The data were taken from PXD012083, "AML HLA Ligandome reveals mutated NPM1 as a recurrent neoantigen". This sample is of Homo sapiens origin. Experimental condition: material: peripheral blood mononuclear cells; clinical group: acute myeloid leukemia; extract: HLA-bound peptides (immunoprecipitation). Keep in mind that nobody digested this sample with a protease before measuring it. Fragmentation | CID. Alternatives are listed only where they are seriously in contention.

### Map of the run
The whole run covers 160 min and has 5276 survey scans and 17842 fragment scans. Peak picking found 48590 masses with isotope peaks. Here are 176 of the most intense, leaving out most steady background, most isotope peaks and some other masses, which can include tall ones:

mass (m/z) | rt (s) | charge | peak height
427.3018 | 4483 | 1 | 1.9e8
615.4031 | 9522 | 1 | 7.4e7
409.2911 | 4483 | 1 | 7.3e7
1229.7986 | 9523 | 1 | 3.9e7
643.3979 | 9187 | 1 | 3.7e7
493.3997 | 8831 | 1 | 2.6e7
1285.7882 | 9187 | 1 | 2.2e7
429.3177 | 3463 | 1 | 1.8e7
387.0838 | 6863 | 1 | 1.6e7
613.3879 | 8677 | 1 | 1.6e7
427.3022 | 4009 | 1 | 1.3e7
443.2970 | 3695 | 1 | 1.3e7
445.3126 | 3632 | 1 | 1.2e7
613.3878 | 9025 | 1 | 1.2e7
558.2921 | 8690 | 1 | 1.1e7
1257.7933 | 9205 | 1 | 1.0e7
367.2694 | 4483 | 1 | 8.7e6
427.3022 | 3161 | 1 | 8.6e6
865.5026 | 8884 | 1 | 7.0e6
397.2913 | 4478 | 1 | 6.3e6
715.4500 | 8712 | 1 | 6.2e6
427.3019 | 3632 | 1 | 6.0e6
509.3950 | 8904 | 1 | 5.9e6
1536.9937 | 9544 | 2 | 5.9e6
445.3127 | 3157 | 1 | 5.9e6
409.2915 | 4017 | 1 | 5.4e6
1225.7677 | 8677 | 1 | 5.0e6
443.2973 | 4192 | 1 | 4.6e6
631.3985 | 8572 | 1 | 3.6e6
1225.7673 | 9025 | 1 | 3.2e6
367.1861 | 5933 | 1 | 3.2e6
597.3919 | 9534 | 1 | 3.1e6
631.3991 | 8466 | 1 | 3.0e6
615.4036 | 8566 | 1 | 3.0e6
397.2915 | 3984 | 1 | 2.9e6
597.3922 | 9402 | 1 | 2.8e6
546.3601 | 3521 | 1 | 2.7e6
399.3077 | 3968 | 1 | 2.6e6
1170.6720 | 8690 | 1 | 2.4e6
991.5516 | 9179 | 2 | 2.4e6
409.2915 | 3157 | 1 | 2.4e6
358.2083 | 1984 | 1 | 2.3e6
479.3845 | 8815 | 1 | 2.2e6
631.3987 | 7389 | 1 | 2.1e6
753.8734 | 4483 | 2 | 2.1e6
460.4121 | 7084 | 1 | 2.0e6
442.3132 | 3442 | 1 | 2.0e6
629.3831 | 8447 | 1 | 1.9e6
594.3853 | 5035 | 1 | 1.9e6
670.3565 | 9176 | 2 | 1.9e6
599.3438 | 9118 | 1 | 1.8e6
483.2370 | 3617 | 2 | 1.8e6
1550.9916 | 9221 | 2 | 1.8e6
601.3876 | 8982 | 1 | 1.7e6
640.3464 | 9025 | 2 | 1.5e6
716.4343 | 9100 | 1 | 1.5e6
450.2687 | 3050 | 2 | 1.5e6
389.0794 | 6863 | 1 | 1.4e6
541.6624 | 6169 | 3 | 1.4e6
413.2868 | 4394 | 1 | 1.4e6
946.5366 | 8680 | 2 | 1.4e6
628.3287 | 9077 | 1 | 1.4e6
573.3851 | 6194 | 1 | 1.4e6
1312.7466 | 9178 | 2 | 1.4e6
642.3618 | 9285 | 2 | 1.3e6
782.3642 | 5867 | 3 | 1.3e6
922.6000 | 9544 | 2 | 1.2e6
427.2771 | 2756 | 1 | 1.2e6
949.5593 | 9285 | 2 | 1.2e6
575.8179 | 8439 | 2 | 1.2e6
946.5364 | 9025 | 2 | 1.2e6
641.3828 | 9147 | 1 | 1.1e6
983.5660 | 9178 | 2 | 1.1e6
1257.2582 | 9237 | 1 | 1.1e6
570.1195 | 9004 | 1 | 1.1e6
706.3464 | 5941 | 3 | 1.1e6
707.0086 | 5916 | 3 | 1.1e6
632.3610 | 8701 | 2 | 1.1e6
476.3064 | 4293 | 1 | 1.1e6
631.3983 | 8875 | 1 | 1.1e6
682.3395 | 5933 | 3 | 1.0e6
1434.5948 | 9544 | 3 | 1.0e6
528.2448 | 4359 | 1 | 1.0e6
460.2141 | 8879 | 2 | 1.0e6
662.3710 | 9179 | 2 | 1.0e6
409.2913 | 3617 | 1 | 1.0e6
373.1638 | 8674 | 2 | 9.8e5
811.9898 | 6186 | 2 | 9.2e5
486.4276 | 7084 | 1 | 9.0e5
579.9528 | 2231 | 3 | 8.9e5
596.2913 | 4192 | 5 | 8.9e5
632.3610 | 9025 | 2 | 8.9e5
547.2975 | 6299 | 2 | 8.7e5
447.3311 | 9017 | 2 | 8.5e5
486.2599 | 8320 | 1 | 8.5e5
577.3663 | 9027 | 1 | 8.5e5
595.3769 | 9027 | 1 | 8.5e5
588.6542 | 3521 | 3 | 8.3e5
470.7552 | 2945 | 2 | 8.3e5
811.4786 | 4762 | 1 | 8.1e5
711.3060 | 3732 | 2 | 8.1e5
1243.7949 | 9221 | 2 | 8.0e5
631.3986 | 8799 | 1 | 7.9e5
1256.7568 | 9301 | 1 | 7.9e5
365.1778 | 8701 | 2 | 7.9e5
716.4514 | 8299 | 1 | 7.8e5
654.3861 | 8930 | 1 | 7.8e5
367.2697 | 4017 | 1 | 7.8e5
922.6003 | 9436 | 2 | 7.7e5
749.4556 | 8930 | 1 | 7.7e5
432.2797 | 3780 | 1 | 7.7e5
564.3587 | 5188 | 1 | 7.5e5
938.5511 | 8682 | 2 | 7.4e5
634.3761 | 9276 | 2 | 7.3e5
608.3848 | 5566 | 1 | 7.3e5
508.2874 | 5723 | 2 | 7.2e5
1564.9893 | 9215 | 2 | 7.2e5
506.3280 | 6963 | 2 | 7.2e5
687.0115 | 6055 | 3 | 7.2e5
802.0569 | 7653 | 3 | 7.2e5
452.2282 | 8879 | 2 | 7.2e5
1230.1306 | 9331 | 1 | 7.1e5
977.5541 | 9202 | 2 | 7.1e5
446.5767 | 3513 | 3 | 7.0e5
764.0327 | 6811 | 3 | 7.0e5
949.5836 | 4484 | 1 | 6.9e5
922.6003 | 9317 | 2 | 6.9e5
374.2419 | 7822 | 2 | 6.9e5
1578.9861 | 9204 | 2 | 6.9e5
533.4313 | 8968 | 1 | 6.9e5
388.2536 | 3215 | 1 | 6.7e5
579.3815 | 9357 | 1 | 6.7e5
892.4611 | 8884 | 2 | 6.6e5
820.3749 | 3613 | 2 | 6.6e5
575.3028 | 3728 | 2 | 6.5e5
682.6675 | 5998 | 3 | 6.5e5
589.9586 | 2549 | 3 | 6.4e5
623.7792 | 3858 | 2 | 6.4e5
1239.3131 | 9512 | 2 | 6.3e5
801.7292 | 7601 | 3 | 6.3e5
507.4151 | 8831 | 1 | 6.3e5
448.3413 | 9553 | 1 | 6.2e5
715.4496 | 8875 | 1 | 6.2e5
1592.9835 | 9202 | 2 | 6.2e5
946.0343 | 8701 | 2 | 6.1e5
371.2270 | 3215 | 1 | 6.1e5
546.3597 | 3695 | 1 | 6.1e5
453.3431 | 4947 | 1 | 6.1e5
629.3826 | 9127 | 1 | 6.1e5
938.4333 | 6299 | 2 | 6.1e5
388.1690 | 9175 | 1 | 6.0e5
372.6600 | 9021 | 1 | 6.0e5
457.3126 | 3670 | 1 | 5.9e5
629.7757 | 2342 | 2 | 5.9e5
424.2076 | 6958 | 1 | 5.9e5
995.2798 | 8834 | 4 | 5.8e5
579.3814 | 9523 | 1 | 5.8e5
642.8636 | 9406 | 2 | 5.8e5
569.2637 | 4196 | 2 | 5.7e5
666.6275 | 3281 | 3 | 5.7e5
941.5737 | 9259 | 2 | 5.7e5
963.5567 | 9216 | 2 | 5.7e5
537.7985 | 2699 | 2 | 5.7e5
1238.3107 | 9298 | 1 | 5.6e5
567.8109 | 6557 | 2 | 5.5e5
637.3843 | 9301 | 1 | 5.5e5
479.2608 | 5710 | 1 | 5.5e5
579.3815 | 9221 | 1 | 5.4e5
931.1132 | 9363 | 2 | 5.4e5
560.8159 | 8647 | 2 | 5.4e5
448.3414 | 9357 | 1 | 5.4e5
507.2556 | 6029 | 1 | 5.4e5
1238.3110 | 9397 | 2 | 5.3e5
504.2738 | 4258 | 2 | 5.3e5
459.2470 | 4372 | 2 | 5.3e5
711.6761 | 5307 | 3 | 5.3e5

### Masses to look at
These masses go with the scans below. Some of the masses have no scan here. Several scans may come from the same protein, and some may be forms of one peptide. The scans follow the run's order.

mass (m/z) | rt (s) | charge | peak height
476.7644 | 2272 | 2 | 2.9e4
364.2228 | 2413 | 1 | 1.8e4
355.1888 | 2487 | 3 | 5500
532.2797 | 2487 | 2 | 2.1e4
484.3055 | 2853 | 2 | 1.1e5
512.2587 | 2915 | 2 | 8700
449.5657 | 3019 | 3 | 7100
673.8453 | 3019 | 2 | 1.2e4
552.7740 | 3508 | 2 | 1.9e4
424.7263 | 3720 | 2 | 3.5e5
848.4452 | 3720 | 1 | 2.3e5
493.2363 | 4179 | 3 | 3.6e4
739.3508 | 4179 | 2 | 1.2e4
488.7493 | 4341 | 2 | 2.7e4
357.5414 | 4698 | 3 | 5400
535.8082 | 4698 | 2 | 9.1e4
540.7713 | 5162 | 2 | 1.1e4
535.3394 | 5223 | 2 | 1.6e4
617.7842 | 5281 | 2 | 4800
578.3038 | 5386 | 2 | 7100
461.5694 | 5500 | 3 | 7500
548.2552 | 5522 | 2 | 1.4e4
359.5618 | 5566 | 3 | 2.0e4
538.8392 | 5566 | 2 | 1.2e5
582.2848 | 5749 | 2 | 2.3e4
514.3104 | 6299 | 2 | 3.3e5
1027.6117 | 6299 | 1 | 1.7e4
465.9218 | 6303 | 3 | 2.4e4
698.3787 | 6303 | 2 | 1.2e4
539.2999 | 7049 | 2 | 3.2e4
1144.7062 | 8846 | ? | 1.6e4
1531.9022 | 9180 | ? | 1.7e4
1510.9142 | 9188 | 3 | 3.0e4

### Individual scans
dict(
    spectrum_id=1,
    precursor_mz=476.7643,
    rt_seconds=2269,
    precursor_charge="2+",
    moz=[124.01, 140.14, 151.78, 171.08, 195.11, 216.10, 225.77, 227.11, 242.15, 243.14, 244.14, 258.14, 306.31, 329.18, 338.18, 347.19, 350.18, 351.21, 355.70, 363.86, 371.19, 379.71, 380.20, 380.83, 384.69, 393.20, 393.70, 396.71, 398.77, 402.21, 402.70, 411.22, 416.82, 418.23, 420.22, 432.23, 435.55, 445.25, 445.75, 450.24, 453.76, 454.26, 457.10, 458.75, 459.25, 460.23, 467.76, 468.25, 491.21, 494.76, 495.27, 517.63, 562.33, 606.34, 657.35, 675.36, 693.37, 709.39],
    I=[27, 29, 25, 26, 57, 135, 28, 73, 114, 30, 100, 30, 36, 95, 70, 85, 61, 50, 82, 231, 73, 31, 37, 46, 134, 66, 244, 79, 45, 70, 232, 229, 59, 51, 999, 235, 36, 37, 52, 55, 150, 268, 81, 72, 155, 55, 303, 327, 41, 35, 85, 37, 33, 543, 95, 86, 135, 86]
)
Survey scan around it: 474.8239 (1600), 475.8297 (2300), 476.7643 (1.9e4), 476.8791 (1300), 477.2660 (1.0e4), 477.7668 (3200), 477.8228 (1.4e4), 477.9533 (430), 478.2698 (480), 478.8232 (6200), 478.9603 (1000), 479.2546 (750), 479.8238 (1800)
Likeliest peptide: SRFSKSQL [0.98]
Source protein: X-ray repair cross-complementing protein 5 (XRCC5, P13010)
Fragment assignments: 227.11 b2-NH3, 242.15 y2-H2O, 243.14 y2-NH3, 244.14 b2, 329.18 y3-H2O, 338.18 b6-H2O 2+, 347.19 y3, 402.21 b7-H2O 2+, 402.70 b7-NH3 2+, 411.22 b7 2+, 460.23 b4-H2O, 467.76 precursor-H2O 2+, 468.25 precursor-NH3 2+, 562.33 y5, 606.34 b5, 675.36 b6-H2O, 693.37 b6, 709.39 y6

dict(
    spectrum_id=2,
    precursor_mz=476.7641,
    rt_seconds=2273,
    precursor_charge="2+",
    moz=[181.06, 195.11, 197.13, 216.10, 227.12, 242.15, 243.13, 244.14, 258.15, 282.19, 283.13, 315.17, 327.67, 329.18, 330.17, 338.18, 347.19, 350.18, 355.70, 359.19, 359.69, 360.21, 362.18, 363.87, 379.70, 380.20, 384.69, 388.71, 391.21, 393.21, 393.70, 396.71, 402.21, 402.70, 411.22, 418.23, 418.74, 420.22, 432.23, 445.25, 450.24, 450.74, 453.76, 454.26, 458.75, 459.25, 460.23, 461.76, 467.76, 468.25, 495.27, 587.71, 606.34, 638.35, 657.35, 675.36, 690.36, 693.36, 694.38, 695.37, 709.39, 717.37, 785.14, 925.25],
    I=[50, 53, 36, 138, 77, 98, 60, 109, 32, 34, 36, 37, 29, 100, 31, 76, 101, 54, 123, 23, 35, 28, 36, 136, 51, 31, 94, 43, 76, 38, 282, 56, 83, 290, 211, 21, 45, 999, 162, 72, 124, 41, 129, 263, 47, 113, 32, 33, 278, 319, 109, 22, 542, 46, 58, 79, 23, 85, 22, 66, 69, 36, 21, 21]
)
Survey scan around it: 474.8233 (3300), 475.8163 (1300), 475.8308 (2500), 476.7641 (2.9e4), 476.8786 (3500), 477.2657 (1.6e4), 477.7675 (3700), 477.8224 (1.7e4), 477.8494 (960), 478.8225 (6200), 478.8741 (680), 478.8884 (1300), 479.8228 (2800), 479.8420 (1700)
The same precursor as scan 1 and at about the same time. Recurring here: scan 1's b2, b5, b6, b7 2+, y3 and y6.
Likeliest peptide: SRFSKSQL [0.95]
Source protein: X-ray repair cross-complementing protein 5 (XRCC5, P13010)
Fragment assignments: 227.12 b2-NH3, 242.15 y2-H2O, 243.13 y2-NH3, 244.14 b2, 329.18 y3-H2O, 330.17 y3-NH3, 338.18 b6-H2O 2+, 347.19 y3, 391.21 b3, 402.21 b7-H2O 2+, 402.70 b7-NH3 2+, 411.22 b7 2+, 460.23 b4-H2O, 467.76 precursor-H2O 2+, 468.25 precursor-NH3 2+, 606.34 b5, 675.36 b6-H2O, 693.36 b6, 709.39 y6

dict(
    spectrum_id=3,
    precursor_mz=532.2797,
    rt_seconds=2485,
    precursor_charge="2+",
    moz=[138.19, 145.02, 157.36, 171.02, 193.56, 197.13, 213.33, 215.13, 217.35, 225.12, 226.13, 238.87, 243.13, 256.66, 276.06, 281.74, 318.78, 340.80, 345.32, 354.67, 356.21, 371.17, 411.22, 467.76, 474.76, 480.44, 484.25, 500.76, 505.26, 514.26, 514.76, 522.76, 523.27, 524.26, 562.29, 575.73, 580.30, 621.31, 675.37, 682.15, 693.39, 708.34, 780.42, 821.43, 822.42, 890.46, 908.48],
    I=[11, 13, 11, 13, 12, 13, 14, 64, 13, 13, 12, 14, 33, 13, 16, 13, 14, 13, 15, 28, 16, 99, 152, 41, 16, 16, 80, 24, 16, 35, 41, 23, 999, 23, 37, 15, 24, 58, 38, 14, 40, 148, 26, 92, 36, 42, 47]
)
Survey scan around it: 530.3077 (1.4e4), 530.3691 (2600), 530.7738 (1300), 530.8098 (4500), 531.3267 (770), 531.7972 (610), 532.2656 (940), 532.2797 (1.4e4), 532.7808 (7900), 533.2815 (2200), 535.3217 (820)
Likeliest peptide: EIISHISQH [0.99]
Source protein: Structural maintenance of chromosomes flexible hinge domain-containing protein 1 (SMCHD1, A6NHR9)
Fragment assignments: 215.13 a2, 225.12 b2-H2O, 243.13 b2, 354.67 y6 2+, 356.21 b3, 371.17 y3, 411.22 y7 2+, 467.76 y8 2+, 484.25 y4, 523.27 precursor-H2O 2+, 562.29 b5-H2O, 580.30 b5, 621.31 y5, 675.37 b6-H2O, 693.39 b6, 708.34 y6, 780.42 b7, 821.43 y7, 890.46 b8-H2O, 908.48 b8

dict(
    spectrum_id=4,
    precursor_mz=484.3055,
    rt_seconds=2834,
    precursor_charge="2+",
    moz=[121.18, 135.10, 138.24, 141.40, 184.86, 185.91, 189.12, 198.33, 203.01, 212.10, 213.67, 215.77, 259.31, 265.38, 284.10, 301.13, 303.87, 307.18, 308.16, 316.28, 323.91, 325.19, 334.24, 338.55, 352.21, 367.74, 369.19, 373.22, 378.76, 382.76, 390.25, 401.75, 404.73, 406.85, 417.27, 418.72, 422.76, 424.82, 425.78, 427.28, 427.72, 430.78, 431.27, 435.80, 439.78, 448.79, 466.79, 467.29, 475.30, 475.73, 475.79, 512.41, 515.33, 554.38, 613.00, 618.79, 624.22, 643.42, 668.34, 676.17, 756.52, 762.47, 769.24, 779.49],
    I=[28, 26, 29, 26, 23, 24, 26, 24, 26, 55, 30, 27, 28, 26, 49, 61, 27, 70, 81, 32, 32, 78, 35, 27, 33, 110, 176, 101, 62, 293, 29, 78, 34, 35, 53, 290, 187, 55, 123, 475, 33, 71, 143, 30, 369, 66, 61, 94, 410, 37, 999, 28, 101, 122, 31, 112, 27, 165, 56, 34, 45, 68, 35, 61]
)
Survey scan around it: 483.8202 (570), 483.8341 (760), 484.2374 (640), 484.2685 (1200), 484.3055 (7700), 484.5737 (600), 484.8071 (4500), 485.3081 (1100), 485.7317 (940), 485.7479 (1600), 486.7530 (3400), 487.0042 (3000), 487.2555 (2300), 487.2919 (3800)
Likeliest peptide: NPLKRGLVA [0.99]
Source protein: RNA-binding protein 5 (RBM5, P52756)
Fragment assignments: 189.12 y2, 212.10 b2, 307.18 b3-H2O, 308.16 b3-NH3, 325.19 b3, 378.76 y7 2+, 390.25 b7 2+, 427.28 y8 2+, 430.78 b8-H2O 2+, 431.27 b8-NH3 2+, 439.78 b8 2+, 475.30 precursor-H2O 2+, 475.79 precursor-NH3 2+, 515.33 y5, 643.42 y6, 756.52 y7, 762.47 b7-NH3, 779.49 b7

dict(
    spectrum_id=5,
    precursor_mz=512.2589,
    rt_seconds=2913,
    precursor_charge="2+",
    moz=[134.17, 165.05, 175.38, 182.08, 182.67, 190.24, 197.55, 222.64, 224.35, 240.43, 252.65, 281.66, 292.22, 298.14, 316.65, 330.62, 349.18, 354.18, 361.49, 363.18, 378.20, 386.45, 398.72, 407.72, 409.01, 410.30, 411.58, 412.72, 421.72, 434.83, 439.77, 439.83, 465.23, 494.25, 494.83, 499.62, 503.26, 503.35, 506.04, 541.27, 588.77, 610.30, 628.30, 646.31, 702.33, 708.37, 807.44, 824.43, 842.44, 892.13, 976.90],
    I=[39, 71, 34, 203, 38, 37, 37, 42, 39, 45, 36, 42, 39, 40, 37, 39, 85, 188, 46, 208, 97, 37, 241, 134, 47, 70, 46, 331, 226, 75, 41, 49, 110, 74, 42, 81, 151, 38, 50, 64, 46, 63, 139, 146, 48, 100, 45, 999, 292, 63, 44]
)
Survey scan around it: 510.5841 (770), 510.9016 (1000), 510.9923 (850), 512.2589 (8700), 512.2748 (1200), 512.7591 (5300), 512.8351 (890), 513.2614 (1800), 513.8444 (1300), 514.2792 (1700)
Likeliest peptide: ESVSRSPVY [0.99]
Source protein: Multidrug resistance-associated protein 1 (ABCC1, P33527)
Fragment assignments: 298.14 b3-H2O, 363.18 b7-H2O 2+, 378.20 y3, 412.72 b8-H2O 2+, 421.72 b8 2+, 465.23 y4, 503.26 precursor-H2O 2+, 541.27 b5-H2O, 628.30 b6-H2O, 646.31 b6, 708.37 y6, 807.44 y7, 824.43 b8-H2O, 842.44 b8

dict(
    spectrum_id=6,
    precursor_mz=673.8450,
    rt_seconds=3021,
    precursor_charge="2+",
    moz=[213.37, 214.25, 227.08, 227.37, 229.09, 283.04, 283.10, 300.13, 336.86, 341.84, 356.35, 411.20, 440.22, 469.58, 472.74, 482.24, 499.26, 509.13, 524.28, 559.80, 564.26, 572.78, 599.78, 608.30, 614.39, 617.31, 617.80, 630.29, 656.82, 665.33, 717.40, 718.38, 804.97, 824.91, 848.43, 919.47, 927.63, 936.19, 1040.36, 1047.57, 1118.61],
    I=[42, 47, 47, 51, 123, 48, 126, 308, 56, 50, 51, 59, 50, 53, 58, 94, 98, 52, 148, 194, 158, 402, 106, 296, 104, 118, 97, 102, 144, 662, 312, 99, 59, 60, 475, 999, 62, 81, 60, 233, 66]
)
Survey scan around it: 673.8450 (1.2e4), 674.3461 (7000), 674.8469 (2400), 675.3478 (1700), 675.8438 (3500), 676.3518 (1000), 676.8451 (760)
Likeliest peptide: NNAKAMSARAEAI [0.99]
Source protein: Large ribosomal subunit protein eL29 (RPL29, P47914)
Fragment assignments: 229.09 b2, 283.10 b3-NH3, 300.13 b3, 411.20 b4-NH3, 472.74 b9 2+, 482.24 b5-NH3, 499.26 b5, 524.28 y10 2+, 559.80 y11 2+, 564.26 b11-NH3 2+, 572.78 b11 2+, 599.78 b12-NH3 2+, 608.30 b12 2+, 665.33 precursor-NH3 2+, 717.40 y7, 848.43 y8, 919.47 y9, 1047.57 y10, 1118.61 y11

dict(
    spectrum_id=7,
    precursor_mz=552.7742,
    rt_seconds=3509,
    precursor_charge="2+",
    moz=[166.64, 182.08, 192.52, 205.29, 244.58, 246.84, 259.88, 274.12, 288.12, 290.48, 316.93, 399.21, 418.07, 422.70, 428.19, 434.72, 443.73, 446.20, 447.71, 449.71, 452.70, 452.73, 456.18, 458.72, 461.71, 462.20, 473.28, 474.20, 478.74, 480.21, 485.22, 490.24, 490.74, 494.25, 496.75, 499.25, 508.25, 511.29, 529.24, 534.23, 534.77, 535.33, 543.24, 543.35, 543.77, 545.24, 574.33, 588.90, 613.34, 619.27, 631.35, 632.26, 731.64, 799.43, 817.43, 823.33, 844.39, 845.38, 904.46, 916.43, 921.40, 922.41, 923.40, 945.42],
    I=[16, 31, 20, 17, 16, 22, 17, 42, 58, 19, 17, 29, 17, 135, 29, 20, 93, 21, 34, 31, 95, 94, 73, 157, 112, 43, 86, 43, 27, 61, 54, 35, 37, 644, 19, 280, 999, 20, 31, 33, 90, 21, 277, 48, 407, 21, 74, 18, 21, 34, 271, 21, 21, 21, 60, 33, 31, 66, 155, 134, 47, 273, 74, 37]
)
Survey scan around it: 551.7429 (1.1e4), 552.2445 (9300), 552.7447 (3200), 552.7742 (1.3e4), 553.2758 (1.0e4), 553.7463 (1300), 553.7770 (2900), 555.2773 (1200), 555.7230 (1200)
Likeliest peptide: AESWGTGRAVA [0.99]
Source protein: Large ribosomal subunit protein uL4 (RPL4, P36578)
Fragment assignments: 274.12 internal SW, 288.12 b3, 443.73 y9-H2O 2+, 446.20 a4, 449.71 b9-H2O 2+, 452.73 y9 2+, 456.18 b4-H2O, 458.72 b9 2+, 473.28 y5, 474.20 b4, 499.25 b10-H2O 2+, 508.25 b10 2+, 543.77 precursor-H2O 2+, 574.33 y6, 613.34 y7-H2O, 631.35 y7, 632.26 b6, 799.43 y8-H2O, 817.43 y8, 845.38 b8, 904.46 y9, 916.43 b9

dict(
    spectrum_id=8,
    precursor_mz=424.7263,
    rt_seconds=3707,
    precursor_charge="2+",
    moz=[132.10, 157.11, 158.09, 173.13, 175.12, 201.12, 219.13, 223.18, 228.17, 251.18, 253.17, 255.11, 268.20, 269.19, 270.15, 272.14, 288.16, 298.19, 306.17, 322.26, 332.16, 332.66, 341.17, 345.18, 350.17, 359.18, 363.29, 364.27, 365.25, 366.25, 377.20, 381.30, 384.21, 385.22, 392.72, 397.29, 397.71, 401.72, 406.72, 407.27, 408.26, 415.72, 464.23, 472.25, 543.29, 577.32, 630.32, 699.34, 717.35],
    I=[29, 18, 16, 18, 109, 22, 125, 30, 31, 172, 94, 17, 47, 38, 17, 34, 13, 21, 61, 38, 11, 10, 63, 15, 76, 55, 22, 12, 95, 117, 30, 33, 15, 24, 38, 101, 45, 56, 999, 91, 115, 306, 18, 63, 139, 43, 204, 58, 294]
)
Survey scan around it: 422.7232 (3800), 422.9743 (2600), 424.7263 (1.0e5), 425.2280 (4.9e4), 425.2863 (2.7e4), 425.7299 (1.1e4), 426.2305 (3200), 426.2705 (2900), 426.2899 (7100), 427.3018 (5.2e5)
Likeliest peptide: DRLSASSL [0.99]
Source protein: Heterogeneous nuclear ribonucleoprotein U (HNRNPU, Q00839)
Fragment assignments: 132.10 y1, 201.12 y2-H2O, 219.13 y2, 255.11 b2-NH3, 272.14 b2, 288.16 y3-H2O, 306.17 y3, 350.17 b7-H2O 2+, 359.18 b7 2+, 377.20 y4, 385.22 b3, 415.72 precursor-H2O 2+, 464.23 y5, 472.25 b4, 543.29 b5, 577.32 y6, 630.32 b6, 699.34 b7-H2O, 717.35 b7

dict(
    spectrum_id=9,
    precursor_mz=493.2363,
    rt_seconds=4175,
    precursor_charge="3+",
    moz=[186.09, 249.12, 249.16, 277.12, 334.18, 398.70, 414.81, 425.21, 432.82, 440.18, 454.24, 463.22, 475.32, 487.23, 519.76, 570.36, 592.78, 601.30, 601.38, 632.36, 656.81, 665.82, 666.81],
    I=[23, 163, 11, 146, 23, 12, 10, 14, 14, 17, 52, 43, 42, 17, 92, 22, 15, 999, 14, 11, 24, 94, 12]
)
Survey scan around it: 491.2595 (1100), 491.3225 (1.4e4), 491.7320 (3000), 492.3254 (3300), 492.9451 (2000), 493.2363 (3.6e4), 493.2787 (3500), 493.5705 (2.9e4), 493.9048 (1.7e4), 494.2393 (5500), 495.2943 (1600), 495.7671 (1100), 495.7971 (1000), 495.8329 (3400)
Likeliest peptide: FEYIEENKYSR [0.99]
Source protein: Heterogeneous nuclear ribonucleoprotein U (HNRNPU, Q00839)
Fragment assignments: 249.12 a2, 277.12 b2, 334.18 y5 2+, 398.70 y6 2+, 425.21 y3, 440.18 b3, 463.22 y7 2+, 487.23 precursor-H2O 3+, 519.76 y8 2+, 592.78 y9-NH3 2+, 601.30 y9 2+, 656.81 y10-H2O 2+, 665.82 y10 2+

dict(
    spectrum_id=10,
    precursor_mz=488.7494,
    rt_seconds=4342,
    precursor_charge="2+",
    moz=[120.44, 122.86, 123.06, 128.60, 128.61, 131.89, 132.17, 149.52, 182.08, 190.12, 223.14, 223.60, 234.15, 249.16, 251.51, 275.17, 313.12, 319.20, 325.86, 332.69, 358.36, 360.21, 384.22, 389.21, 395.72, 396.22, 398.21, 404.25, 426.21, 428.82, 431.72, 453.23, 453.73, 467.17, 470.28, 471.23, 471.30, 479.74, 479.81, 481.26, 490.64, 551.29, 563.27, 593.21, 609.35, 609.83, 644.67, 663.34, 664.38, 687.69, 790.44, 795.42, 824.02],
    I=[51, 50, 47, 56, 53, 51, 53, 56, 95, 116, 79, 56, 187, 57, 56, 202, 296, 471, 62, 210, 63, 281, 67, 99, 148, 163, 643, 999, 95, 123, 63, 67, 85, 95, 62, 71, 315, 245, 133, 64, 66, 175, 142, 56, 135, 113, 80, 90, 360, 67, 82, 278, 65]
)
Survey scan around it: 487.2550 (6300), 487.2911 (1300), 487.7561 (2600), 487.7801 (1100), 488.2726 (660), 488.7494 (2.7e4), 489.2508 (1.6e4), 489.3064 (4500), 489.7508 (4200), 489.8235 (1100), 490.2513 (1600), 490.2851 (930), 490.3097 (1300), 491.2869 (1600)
Likeliest peptide: ADKVHLMY [0.99]
Source protein: E3 ubiquitin/ISG15 ligase TRIM25 (TRIM25, Q14258)
Fragment assignments: 182.08 y1, 313.12 y2, 332.69 b6 2+, 389.21 b7-H2O 2+, 395.72 y6 2+, 396.22 b4-H2O, 398.21 b7 2+, 426.21 y3, 453.23 y7 2+, 479.74 precursor-H2O 2+, 481.26 internal VHLM, 551.29 b5, 563.27 y4, 664.38 b6, 790.44 y6, 795.42 b7

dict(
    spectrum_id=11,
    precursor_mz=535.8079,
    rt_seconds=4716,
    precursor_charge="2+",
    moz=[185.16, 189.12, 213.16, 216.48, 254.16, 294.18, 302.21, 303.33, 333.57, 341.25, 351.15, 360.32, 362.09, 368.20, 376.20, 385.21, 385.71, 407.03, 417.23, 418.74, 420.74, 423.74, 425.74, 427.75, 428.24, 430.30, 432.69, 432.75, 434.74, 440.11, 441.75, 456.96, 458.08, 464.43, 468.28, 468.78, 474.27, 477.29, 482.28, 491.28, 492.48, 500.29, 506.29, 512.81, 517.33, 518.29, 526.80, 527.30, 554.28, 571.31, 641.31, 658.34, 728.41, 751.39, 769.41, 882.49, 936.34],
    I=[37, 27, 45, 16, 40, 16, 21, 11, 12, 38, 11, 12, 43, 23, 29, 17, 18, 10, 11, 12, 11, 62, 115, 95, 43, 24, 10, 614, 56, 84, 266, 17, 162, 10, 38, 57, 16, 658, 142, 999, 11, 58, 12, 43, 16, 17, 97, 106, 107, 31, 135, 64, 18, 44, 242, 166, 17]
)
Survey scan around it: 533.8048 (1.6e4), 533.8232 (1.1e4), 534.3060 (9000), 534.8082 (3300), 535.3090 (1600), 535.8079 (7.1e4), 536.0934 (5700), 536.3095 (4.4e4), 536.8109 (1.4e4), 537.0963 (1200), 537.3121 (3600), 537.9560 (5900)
Likeliest peptide: RPNWSKLVA [0.99]
Source protein: Protein diaphanous homolog 1 (DIAPH1, O60610)
Fragment assignments: 254.16 b2, 302.21 y3, 341.25 internal KLV, 368.20 b3, 376.20 b6-H2O 2+, 385.21 b6 2+, 430.30 y4, 432.75 b7-H2O 2+, 441.75 b7 2+, 482.28 b8-H2O 2+, 491.28 b8 2+, 517.33 y5, 526.80 precursor-H2O 2+, 527.30 precursor-H2O 2+ isotope, 554.28 b4, 641.31 b5, 751.39 b6-H2O, 769.41 b6, 882.49 b7

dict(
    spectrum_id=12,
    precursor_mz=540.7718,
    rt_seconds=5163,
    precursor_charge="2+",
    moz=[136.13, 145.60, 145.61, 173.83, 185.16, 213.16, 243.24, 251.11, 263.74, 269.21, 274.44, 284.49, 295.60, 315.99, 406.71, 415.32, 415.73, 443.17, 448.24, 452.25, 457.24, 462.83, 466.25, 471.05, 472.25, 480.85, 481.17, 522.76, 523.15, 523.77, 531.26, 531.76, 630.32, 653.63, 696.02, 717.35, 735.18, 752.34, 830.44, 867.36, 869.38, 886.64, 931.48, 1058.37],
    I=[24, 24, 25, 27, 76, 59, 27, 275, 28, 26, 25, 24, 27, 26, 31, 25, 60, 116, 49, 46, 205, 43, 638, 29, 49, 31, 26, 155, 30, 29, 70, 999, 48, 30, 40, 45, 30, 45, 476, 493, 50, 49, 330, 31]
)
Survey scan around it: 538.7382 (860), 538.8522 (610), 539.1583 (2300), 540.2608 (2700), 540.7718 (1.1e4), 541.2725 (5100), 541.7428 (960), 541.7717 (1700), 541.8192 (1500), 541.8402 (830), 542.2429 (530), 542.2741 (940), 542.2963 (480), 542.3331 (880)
Relative to scan 8, the neutral mass is about 232.09 Da heavier. Shared peaks include scan 8's b4, b6 and b7.
Likeliest peptide: DRLSASSLTM [0.95]
Source protein: Heterogeneous nuclear ribonucleoprotein U (HNRNPU, Q00839)
Fragment assignments: 251.11 y2, 406.71 b8-H2O 2+, 415.73 b8 2+, 457.24 b9-H2O 2+, 466.25 b9 2+, 472.25 b4, 531.76 precursor-H2O 2+, 630.32 b6, 717.35 b7, 830.44 b8, 931.48 b9

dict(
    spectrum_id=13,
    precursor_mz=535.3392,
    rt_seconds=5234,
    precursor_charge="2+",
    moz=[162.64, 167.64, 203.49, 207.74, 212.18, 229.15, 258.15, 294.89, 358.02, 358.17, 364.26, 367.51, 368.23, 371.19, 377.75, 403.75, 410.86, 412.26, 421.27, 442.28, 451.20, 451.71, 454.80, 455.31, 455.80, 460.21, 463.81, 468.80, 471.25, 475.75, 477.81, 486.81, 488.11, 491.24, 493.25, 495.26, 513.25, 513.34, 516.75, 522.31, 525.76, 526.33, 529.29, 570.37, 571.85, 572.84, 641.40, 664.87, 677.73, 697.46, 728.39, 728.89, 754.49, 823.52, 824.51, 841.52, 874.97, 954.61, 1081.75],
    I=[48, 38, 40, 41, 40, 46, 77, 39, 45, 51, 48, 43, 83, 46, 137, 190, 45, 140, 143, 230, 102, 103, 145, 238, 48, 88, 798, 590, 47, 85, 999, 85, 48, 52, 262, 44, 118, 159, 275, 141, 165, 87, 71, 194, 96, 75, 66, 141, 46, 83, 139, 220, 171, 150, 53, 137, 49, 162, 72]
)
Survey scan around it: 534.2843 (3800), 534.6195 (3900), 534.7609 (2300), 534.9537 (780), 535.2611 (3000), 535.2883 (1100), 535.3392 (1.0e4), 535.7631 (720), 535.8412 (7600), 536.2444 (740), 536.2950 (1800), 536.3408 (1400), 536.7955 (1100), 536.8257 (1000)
Likeliest peptide: TRLAKALSLP [0.99]
Source protein: Myeloid differentiation primary response protein MyD88 (MYD88, Q99836)
Fragment assignments: 229.15 y2, 258.15 b2, 377.75 b7 2+, 412.26 b8-H2O 2+, 421.27 b8 2+, 442.28 b4, 468.80 b9-H2O 2+, 477.81 b9 2+, 526.33 precursor-H2O 2+, 570.37 b5, 754.49 b7, 823.52 b8-H2O, 824.51 b8-NH3, 841.52 b8, 954.61 b9

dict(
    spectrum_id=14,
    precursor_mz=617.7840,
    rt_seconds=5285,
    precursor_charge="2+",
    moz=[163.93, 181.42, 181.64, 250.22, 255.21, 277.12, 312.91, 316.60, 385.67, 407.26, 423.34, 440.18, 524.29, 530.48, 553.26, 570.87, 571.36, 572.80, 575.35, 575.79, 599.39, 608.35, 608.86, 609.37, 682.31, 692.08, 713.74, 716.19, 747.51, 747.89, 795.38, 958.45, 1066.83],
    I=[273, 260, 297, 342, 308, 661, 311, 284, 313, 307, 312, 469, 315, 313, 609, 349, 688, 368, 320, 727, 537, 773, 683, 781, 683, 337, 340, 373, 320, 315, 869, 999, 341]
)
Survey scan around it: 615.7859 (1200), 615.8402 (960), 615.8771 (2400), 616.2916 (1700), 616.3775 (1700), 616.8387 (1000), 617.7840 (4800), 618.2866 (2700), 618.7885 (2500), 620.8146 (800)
Likeliest peptide: FEYIEENKY [0.99]
Source protein: Heterogeneous nuclear ribonucleoprotein U (HNRNPU, Q00839)
Fragment assignments: 277.12 b2, 440.18 b3, 553.26 b4, 682.31 b5, 795.38 y6, 958.45 y7

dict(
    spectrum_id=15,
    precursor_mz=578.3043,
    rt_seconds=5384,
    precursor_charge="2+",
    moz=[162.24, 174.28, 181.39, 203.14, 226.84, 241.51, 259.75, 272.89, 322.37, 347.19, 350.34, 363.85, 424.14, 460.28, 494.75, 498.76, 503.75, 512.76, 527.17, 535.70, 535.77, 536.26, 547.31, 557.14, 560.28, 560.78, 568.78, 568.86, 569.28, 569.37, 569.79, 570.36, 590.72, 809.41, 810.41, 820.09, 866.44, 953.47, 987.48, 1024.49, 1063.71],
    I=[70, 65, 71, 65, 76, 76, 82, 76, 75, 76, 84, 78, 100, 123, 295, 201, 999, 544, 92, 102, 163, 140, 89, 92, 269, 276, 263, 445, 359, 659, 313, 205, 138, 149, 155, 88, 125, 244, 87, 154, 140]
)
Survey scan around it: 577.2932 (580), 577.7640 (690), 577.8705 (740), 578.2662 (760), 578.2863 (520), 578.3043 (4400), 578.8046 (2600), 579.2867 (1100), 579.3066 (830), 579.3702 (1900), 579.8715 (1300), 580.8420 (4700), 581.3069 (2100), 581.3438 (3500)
Likeliest peptide: STRTYSLGSAL [0.99]
Source protein: Vimentin (VIM, P08670)
Fragment assignments: 203.14 y2, 347.19 y4, 460.28 y5, 503.75 b10-H2O 2+, 512.76 b10 2+, 547.31 y6, 569.79 precursor-NH3 2+, 809.41 b7, 810.41 b7 isotope, 866.44 b8, 953.47 b9, 1024.49 b10

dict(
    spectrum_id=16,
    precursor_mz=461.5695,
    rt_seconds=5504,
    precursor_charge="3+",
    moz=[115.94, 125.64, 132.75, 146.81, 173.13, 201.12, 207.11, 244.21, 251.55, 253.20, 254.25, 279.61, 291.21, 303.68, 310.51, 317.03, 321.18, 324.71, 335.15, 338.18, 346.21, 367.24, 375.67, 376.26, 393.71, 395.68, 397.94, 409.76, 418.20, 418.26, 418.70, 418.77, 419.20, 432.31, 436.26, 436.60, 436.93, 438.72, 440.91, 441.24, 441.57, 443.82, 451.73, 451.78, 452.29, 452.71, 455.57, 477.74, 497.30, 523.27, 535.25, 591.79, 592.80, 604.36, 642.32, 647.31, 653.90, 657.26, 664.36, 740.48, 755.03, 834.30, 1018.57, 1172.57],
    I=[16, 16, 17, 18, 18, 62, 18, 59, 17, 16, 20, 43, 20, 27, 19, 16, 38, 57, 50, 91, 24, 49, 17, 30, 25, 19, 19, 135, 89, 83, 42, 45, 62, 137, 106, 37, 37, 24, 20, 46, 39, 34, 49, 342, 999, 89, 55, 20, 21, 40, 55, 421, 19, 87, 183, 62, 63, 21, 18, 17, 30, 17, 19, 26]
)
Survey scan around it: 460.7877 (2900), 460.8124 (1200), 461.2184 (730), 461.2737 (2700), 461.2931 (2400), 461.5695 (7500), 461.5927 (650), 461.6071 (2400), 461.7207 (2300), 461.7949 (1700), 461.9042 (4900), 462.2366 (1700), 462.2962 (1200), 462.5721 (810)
Likeliest peptide: VTLDFPKEDYR [0.98]
Source protein: Serine/threonine-protein kinase TAO3 (TAOK3, Q9H2K8)
Fragment assignments: 173.13 a2, 201.12 b2, 338.18 y2, 477.74 y7 2+, 523.27 b9 2+, 535.25 y8 2+, 591.79 y9 2+, 642.32 y10 2+

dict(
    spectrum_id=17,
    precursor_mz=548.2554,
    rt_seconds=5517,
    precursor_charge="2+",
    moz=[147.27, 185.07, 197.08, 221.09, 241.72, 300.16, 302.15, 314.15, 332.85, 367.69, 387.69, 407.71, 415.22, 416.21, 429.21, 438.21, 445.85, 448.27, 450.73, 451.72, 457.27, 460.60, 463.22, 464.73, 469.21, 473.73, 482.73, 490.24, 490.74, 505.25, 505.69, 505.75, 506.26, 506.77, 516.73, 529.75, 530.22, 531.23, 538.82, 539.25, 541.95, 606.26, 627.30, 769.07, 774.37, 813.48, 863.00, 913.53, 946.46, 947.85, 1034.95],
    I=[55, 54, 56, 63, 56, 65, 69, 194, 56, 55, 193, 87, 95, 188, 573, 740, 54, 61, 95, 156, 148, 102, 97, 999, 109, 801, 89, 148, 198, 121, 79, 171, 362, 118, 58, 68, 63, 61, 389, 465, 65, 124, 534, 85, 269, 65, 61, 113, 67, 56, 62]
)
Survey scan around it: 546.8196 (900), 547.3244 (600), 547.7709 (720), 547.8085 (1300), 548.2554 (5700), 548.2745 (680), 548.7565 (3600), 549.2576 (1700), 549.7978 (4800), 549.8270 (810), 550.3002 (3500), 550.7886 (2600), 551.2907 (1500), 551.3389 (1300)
Likeliest peptide: DRAFHFTAM [0.99]
Source protein: snRNA-activating protein complex subunit 1 (SNAPC1, Q16533)
Fragment assignments: 221.09 y2, 314.15 b5 2+, 387.69 b6 2+, 429.21 b7-H2O 2+, 438.21 b7 2+, 464.73 b8-H2O 2+, 469.21 y4, 473.73 b8 2+, 490.24 b4, 490.74 y8 2+, 539.25 precursor-H2O 2+, 606.26 y5, 627.30 b5, 774.37 b6, 946.46 b8

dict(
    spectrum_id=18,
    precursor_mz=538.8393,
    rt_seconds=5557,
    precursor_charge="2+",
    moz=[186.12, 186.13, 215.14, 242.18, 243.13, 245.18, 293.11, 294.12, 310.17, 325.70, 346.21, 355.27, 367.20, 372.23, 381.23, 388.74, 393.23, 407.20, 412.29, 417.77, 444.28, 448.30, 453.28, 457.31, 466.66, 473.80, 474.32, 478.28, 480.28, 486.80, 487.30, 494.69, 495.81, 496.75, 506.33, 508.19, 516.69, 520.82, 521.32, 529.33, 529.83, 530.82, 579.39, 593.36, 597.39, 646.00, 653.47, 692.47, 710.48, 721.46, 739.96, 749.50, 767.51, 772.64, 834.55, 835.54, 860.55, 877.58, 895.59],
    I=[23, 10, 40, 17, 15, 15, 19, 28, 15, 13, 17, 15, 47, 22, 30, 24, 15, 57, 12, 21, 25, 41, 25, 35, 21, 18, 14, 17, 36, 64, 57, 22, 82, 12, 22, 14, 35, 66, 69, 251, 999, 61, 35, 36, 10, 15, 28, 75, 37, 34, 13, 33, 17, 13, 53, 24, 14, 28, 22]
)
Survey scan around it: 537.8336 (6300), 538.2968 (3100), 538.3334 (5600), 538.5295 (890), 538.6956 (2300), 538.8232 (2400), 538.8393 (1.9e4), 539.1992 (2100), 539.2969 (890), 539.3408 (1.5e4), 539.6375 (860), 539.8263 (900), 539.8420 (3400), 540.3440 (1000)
Likeliest peptide: EIIKIIGKY [0.99]
Source protein: Protein furry homolog-like (FRYL, O94915)
Fragment assignments: 215.14 a2, 242.18 internal IK, 243.13 b2, 310.17 y2, 355.27 internal IIK, 367.20 y3, 412.29 internal KIIG, 417.77 y7 2+, 448.30 b8 2+, 474.32 y8 2+, 480.28 y4, 529.83 precursor-H2O 2+, 579.39 b5-H2O, 593.36 y5, 597.39 b5, 692.47 b6-H2O, 710.48 b6, 721.46 y6, 749.50 b7-H2O, 767.51 b7, 834.55 y7, 877.58 b8-H2O, 895.59 b8

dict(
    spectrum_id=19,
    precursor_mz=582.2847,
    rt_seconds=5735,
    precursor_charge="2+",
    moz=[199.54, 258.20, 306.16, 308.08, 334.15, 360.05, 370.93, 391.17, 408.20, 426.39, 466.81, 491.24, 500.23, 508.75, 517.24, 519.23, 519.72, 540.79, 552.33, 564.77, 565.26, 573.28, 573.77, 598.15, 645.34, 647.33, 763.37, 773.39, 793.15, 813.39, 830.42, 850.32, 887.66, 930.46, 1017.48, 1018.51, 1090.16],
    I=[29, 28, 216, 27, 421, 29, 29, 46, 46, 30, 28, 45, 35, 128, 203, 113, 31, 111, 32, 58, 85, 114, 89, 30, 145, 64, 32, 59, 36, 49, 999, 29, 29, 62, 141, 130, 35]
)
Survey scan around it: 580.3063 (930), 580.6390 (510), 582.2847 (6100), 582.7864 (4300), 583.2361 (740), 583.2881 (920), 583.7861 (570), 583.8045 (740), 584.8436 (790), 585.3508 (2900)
Likeliest peptide: FWGQKPWSQ [0.99]
Source protein: Heterogeneous nuclear ribonucleoprotein U (HNRNPU, Q00839)
Fragment assignments: 306.16 a2, 334.15 b2, 391.17 b3, 491.24 a4, 500.23 y8-NH3 2+, 508.75 y8 2+, 517.24 y4, 519.23 b4, 573.28 precursor-H2O 2+, 573.77 precursor-NH3 2+, 645.34 y5, 647.33 b5, 773.39 y6, 813.39 y7-NH3, 830.42 y7, 930.46 b7, 1017.48 b8

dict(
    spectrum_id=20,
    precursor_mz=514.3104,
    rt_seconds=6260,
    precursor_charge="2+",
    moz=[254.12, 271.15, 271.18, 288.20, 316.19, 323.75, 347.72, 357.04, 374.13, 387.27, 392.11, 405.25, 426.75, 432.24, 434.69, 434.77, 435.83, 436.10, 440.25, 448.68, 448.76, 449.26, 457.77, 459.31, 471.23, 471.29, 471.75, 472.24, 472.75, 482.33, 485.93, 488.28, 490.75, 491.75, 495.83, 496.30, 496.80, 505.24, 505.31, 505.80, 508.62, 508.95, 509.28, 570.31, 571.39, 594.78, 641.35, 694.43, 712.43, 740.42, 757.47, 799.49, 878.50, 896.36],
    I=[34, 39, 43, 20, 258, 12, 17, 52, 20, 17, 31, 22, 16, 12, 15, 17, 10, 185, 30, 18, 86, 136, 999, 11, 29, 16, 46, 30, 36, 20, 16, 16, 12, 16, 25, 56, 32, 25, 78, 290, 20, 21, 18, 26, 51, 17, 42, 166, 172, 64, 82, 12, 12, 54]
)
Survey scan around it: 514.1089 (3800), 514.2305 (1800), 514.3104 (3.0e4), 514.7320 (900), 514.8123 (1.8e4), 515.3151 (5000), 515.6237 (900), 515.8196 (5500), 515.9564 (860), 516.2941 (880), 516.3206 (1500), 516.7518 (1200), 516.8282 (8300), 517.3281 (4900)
Likeliest peptide: NRWLAVRL [0.99]
Source protein: Multidrug resistance-associated protein 1 (ABCC1, P33527)
Fragment assignments: 254.12 b2-NH3, 271.15 b2, 271.18 y2-NH3, 288.20 y2, 387.27 y3, 440.25 b7-NH3 2+, 448.76 b7 2+, 505.31 precursor-H2O 2+, 505.80 precursor-NH3 2+, 570.31 b4, 571.39 y5, 641.35 b5, 740.42 b6, 757.47 y6, 878.50 b7-H2O

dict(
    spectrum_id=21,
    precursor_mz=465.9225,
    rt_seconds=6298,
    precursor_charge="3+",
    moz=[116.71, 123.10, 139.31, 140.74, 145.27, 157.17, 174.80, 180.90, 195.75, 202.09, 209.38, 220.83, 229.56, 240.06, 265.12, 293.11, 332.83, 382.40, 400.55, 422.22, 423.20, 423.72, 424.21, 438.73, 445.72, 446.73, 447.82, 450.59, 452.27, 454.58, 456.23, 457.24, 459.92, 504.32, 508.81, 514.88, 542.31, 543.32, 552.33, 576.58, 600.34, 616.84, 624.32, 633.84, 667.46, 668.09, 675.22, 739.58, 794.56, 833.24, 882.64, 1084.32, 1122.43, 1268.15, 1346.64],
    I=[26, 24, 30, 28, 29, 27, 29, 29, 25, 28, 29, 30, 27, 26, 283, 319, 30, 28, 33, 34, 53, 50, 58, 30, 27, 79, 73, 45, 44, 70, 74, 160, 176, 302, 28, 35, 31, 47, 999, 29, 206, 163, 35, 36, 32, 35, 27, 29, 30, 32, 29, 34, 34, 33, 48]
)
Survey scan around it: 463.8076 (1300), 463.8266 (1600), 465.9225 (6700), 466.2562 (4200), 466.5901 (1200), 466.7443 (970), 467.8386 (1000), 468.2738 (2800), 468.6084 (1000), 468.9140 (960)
Likeliest peptide: YESLKGVDPKFL [0.90]
Source protein: Large ribosomal subunit protein eL29 (RPL29, P47914)
Fragment assignments: 265.12 a2, 293.11 b2, 446.73 b8 2+, 452.27 y8 2+, 459.92 precursor-H2O 3+, 504.32 y4, 508.81 y9 2+, 543.32 y10-H2O 2+, 552.33 y10 2+, 616.84 y11 2+, 624.32 b11-NH3 2+

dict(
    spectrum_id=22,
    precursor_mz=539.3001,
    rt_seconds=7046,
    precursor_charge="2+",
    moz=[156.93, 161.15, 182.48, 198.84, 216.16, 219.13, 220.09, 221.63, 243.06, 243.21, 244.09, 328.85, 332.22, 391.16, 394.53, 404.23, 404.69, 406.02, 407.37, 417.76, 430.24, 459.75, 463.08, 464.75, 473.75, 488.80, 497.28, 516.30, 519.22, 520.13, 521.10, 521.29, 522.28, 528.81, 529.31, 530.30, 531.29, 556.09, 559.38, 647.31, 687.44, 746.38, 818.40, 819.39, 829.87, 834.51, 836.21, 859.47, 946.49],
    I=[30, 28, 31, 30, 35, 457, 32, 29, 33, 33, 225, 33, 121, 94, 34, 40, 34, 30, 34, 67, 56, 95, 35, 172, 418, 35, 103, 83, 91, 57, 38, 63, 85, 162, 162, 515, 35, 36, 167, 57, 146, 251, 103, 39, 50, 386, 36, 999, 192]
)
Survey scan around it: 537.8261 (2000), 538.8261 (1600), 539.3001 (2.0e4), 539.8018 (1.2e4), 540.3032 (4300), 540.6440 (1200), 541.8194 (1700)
Likeliest peptide: DQFQKVLSL [0.99]
Source protein: Elongator complex protein 2 (ELP2, Q6IA86)
Fragment assignments: 219.13 y2, 244.09 b2, 332.22 y3, 391.16 b3, 417.76 y7 2+, 430.24 b7 2+, 464.75 b8-H2O 2+, 473.75 b8 2+, 519.22 b4, 530.30 precursor-H2O 2+, 559.38 y5, 647.31 b5, 687.44 y6, 746.38 b6, 834.51 y7, 859.47 b7, 946.49 b8

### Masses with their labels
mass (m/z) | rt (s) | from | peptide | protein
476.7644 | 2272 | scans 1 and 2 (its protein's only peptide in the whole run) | SRFSKSQL | XRCC5 (rests on one peptide)
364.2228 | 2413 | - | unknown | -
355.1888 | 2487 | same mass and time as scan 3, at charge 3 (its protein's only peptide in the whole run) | EIISHISQH | SMCHD1 (rests on one peptide)
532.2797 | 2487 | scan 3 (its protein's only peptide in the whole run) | EIISHISQH | SMCHD1 (rests on one peptide)
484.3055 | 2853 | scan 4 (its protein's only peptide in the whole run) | NPLKRGLVA | RBM5 (rests on one peptide)
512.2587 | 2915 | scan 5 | ESVSRSPVY | ABCC1
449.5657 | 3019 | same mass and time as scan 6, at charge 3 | NNAKAMSARAEAI | RPL29
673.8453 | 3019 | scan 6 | NNAKAMSARAEAI | RPL29
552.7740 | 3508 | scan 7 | AESWGTGRAVA | RPL4
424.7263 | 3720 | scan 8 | DRLSASSL | HNRNPU
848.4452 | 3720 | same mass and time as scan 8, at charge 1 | DRLSASSL | HNRNPU
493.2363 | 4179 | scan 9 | FEYIEENKYSR | HNRNPU
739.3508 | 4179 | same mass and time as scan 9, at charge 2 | FEYIEENKYSR | HNRNPU
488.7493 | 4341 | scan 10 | ADKVHLMY | TRIM25
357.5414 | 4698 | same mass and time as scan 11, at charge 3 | RPNWSKLVA | DIAPH1
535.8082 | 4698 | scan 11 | RPNWSKLVA | DIAPH1
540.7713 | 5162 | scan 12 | DRLSASSLTM | HNRNPU
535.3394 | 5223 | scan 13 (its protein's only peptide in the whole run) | TRLAKALSLP | MYD88 (rests on one peptide)
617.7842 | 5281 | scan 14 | FEYIEENKY | HNRNPU
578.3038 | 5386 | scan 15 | STRTYSLGSAL | VIM
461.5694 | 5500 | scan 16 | VTLDFPKEDYR | TAOK3
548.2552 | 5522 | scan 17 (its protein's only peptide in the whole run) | DRAFHFTAM | SNAPC1 (rests on one peptide)
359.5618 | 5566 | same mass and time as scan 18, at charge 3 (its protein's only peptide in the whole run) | EIIKIIGKY | FRYL (rests on one peptide)
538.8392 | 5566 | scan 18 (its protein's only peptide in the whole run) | EIIKIIGKY | FRYL (rests on one peptide)
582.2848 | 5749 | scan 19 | FWGQKPWSQ | HNRNPU
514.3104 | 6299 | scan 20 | NRWLAVRL | ABCC1
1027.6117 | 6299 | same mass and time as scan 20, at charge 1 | NRWLAVRL | ABCC1
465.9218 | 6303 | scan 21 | YESLKGVDPKFL | RPL29
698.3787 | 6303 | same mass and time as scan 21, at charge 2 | YESLKGVDPKFL | RPL29
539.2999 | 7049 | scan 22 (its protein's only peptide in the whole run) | DQFQKVLSL | ELP2 (rests on one peptide)
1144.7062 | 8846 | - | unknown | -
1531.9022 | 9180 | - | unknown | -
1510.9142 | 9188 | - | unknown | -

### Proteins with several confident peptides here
- Scans 5 and 20: 2 peptides of Multidrug resistance-associated protein 1 (ABCC1, P33527). These scans cover residues 1144-1152 and 1196-1203 of its 1531 residues.
- Scans 6 and 21: 2 peptides of Large ribosomal subunit protein eL29 (RPL29, P47914). These scans cover residues 29-40 and 60-72 of its 159 residues.
- Scans 8, 9, 12, 14 and 19: 5 peptides of Heterogeneous nuclear ribonucleoprotein U (HNRNPU, Q00839). These scans cover residues 258-268, 304-313 and 810-818 of its 825 residues.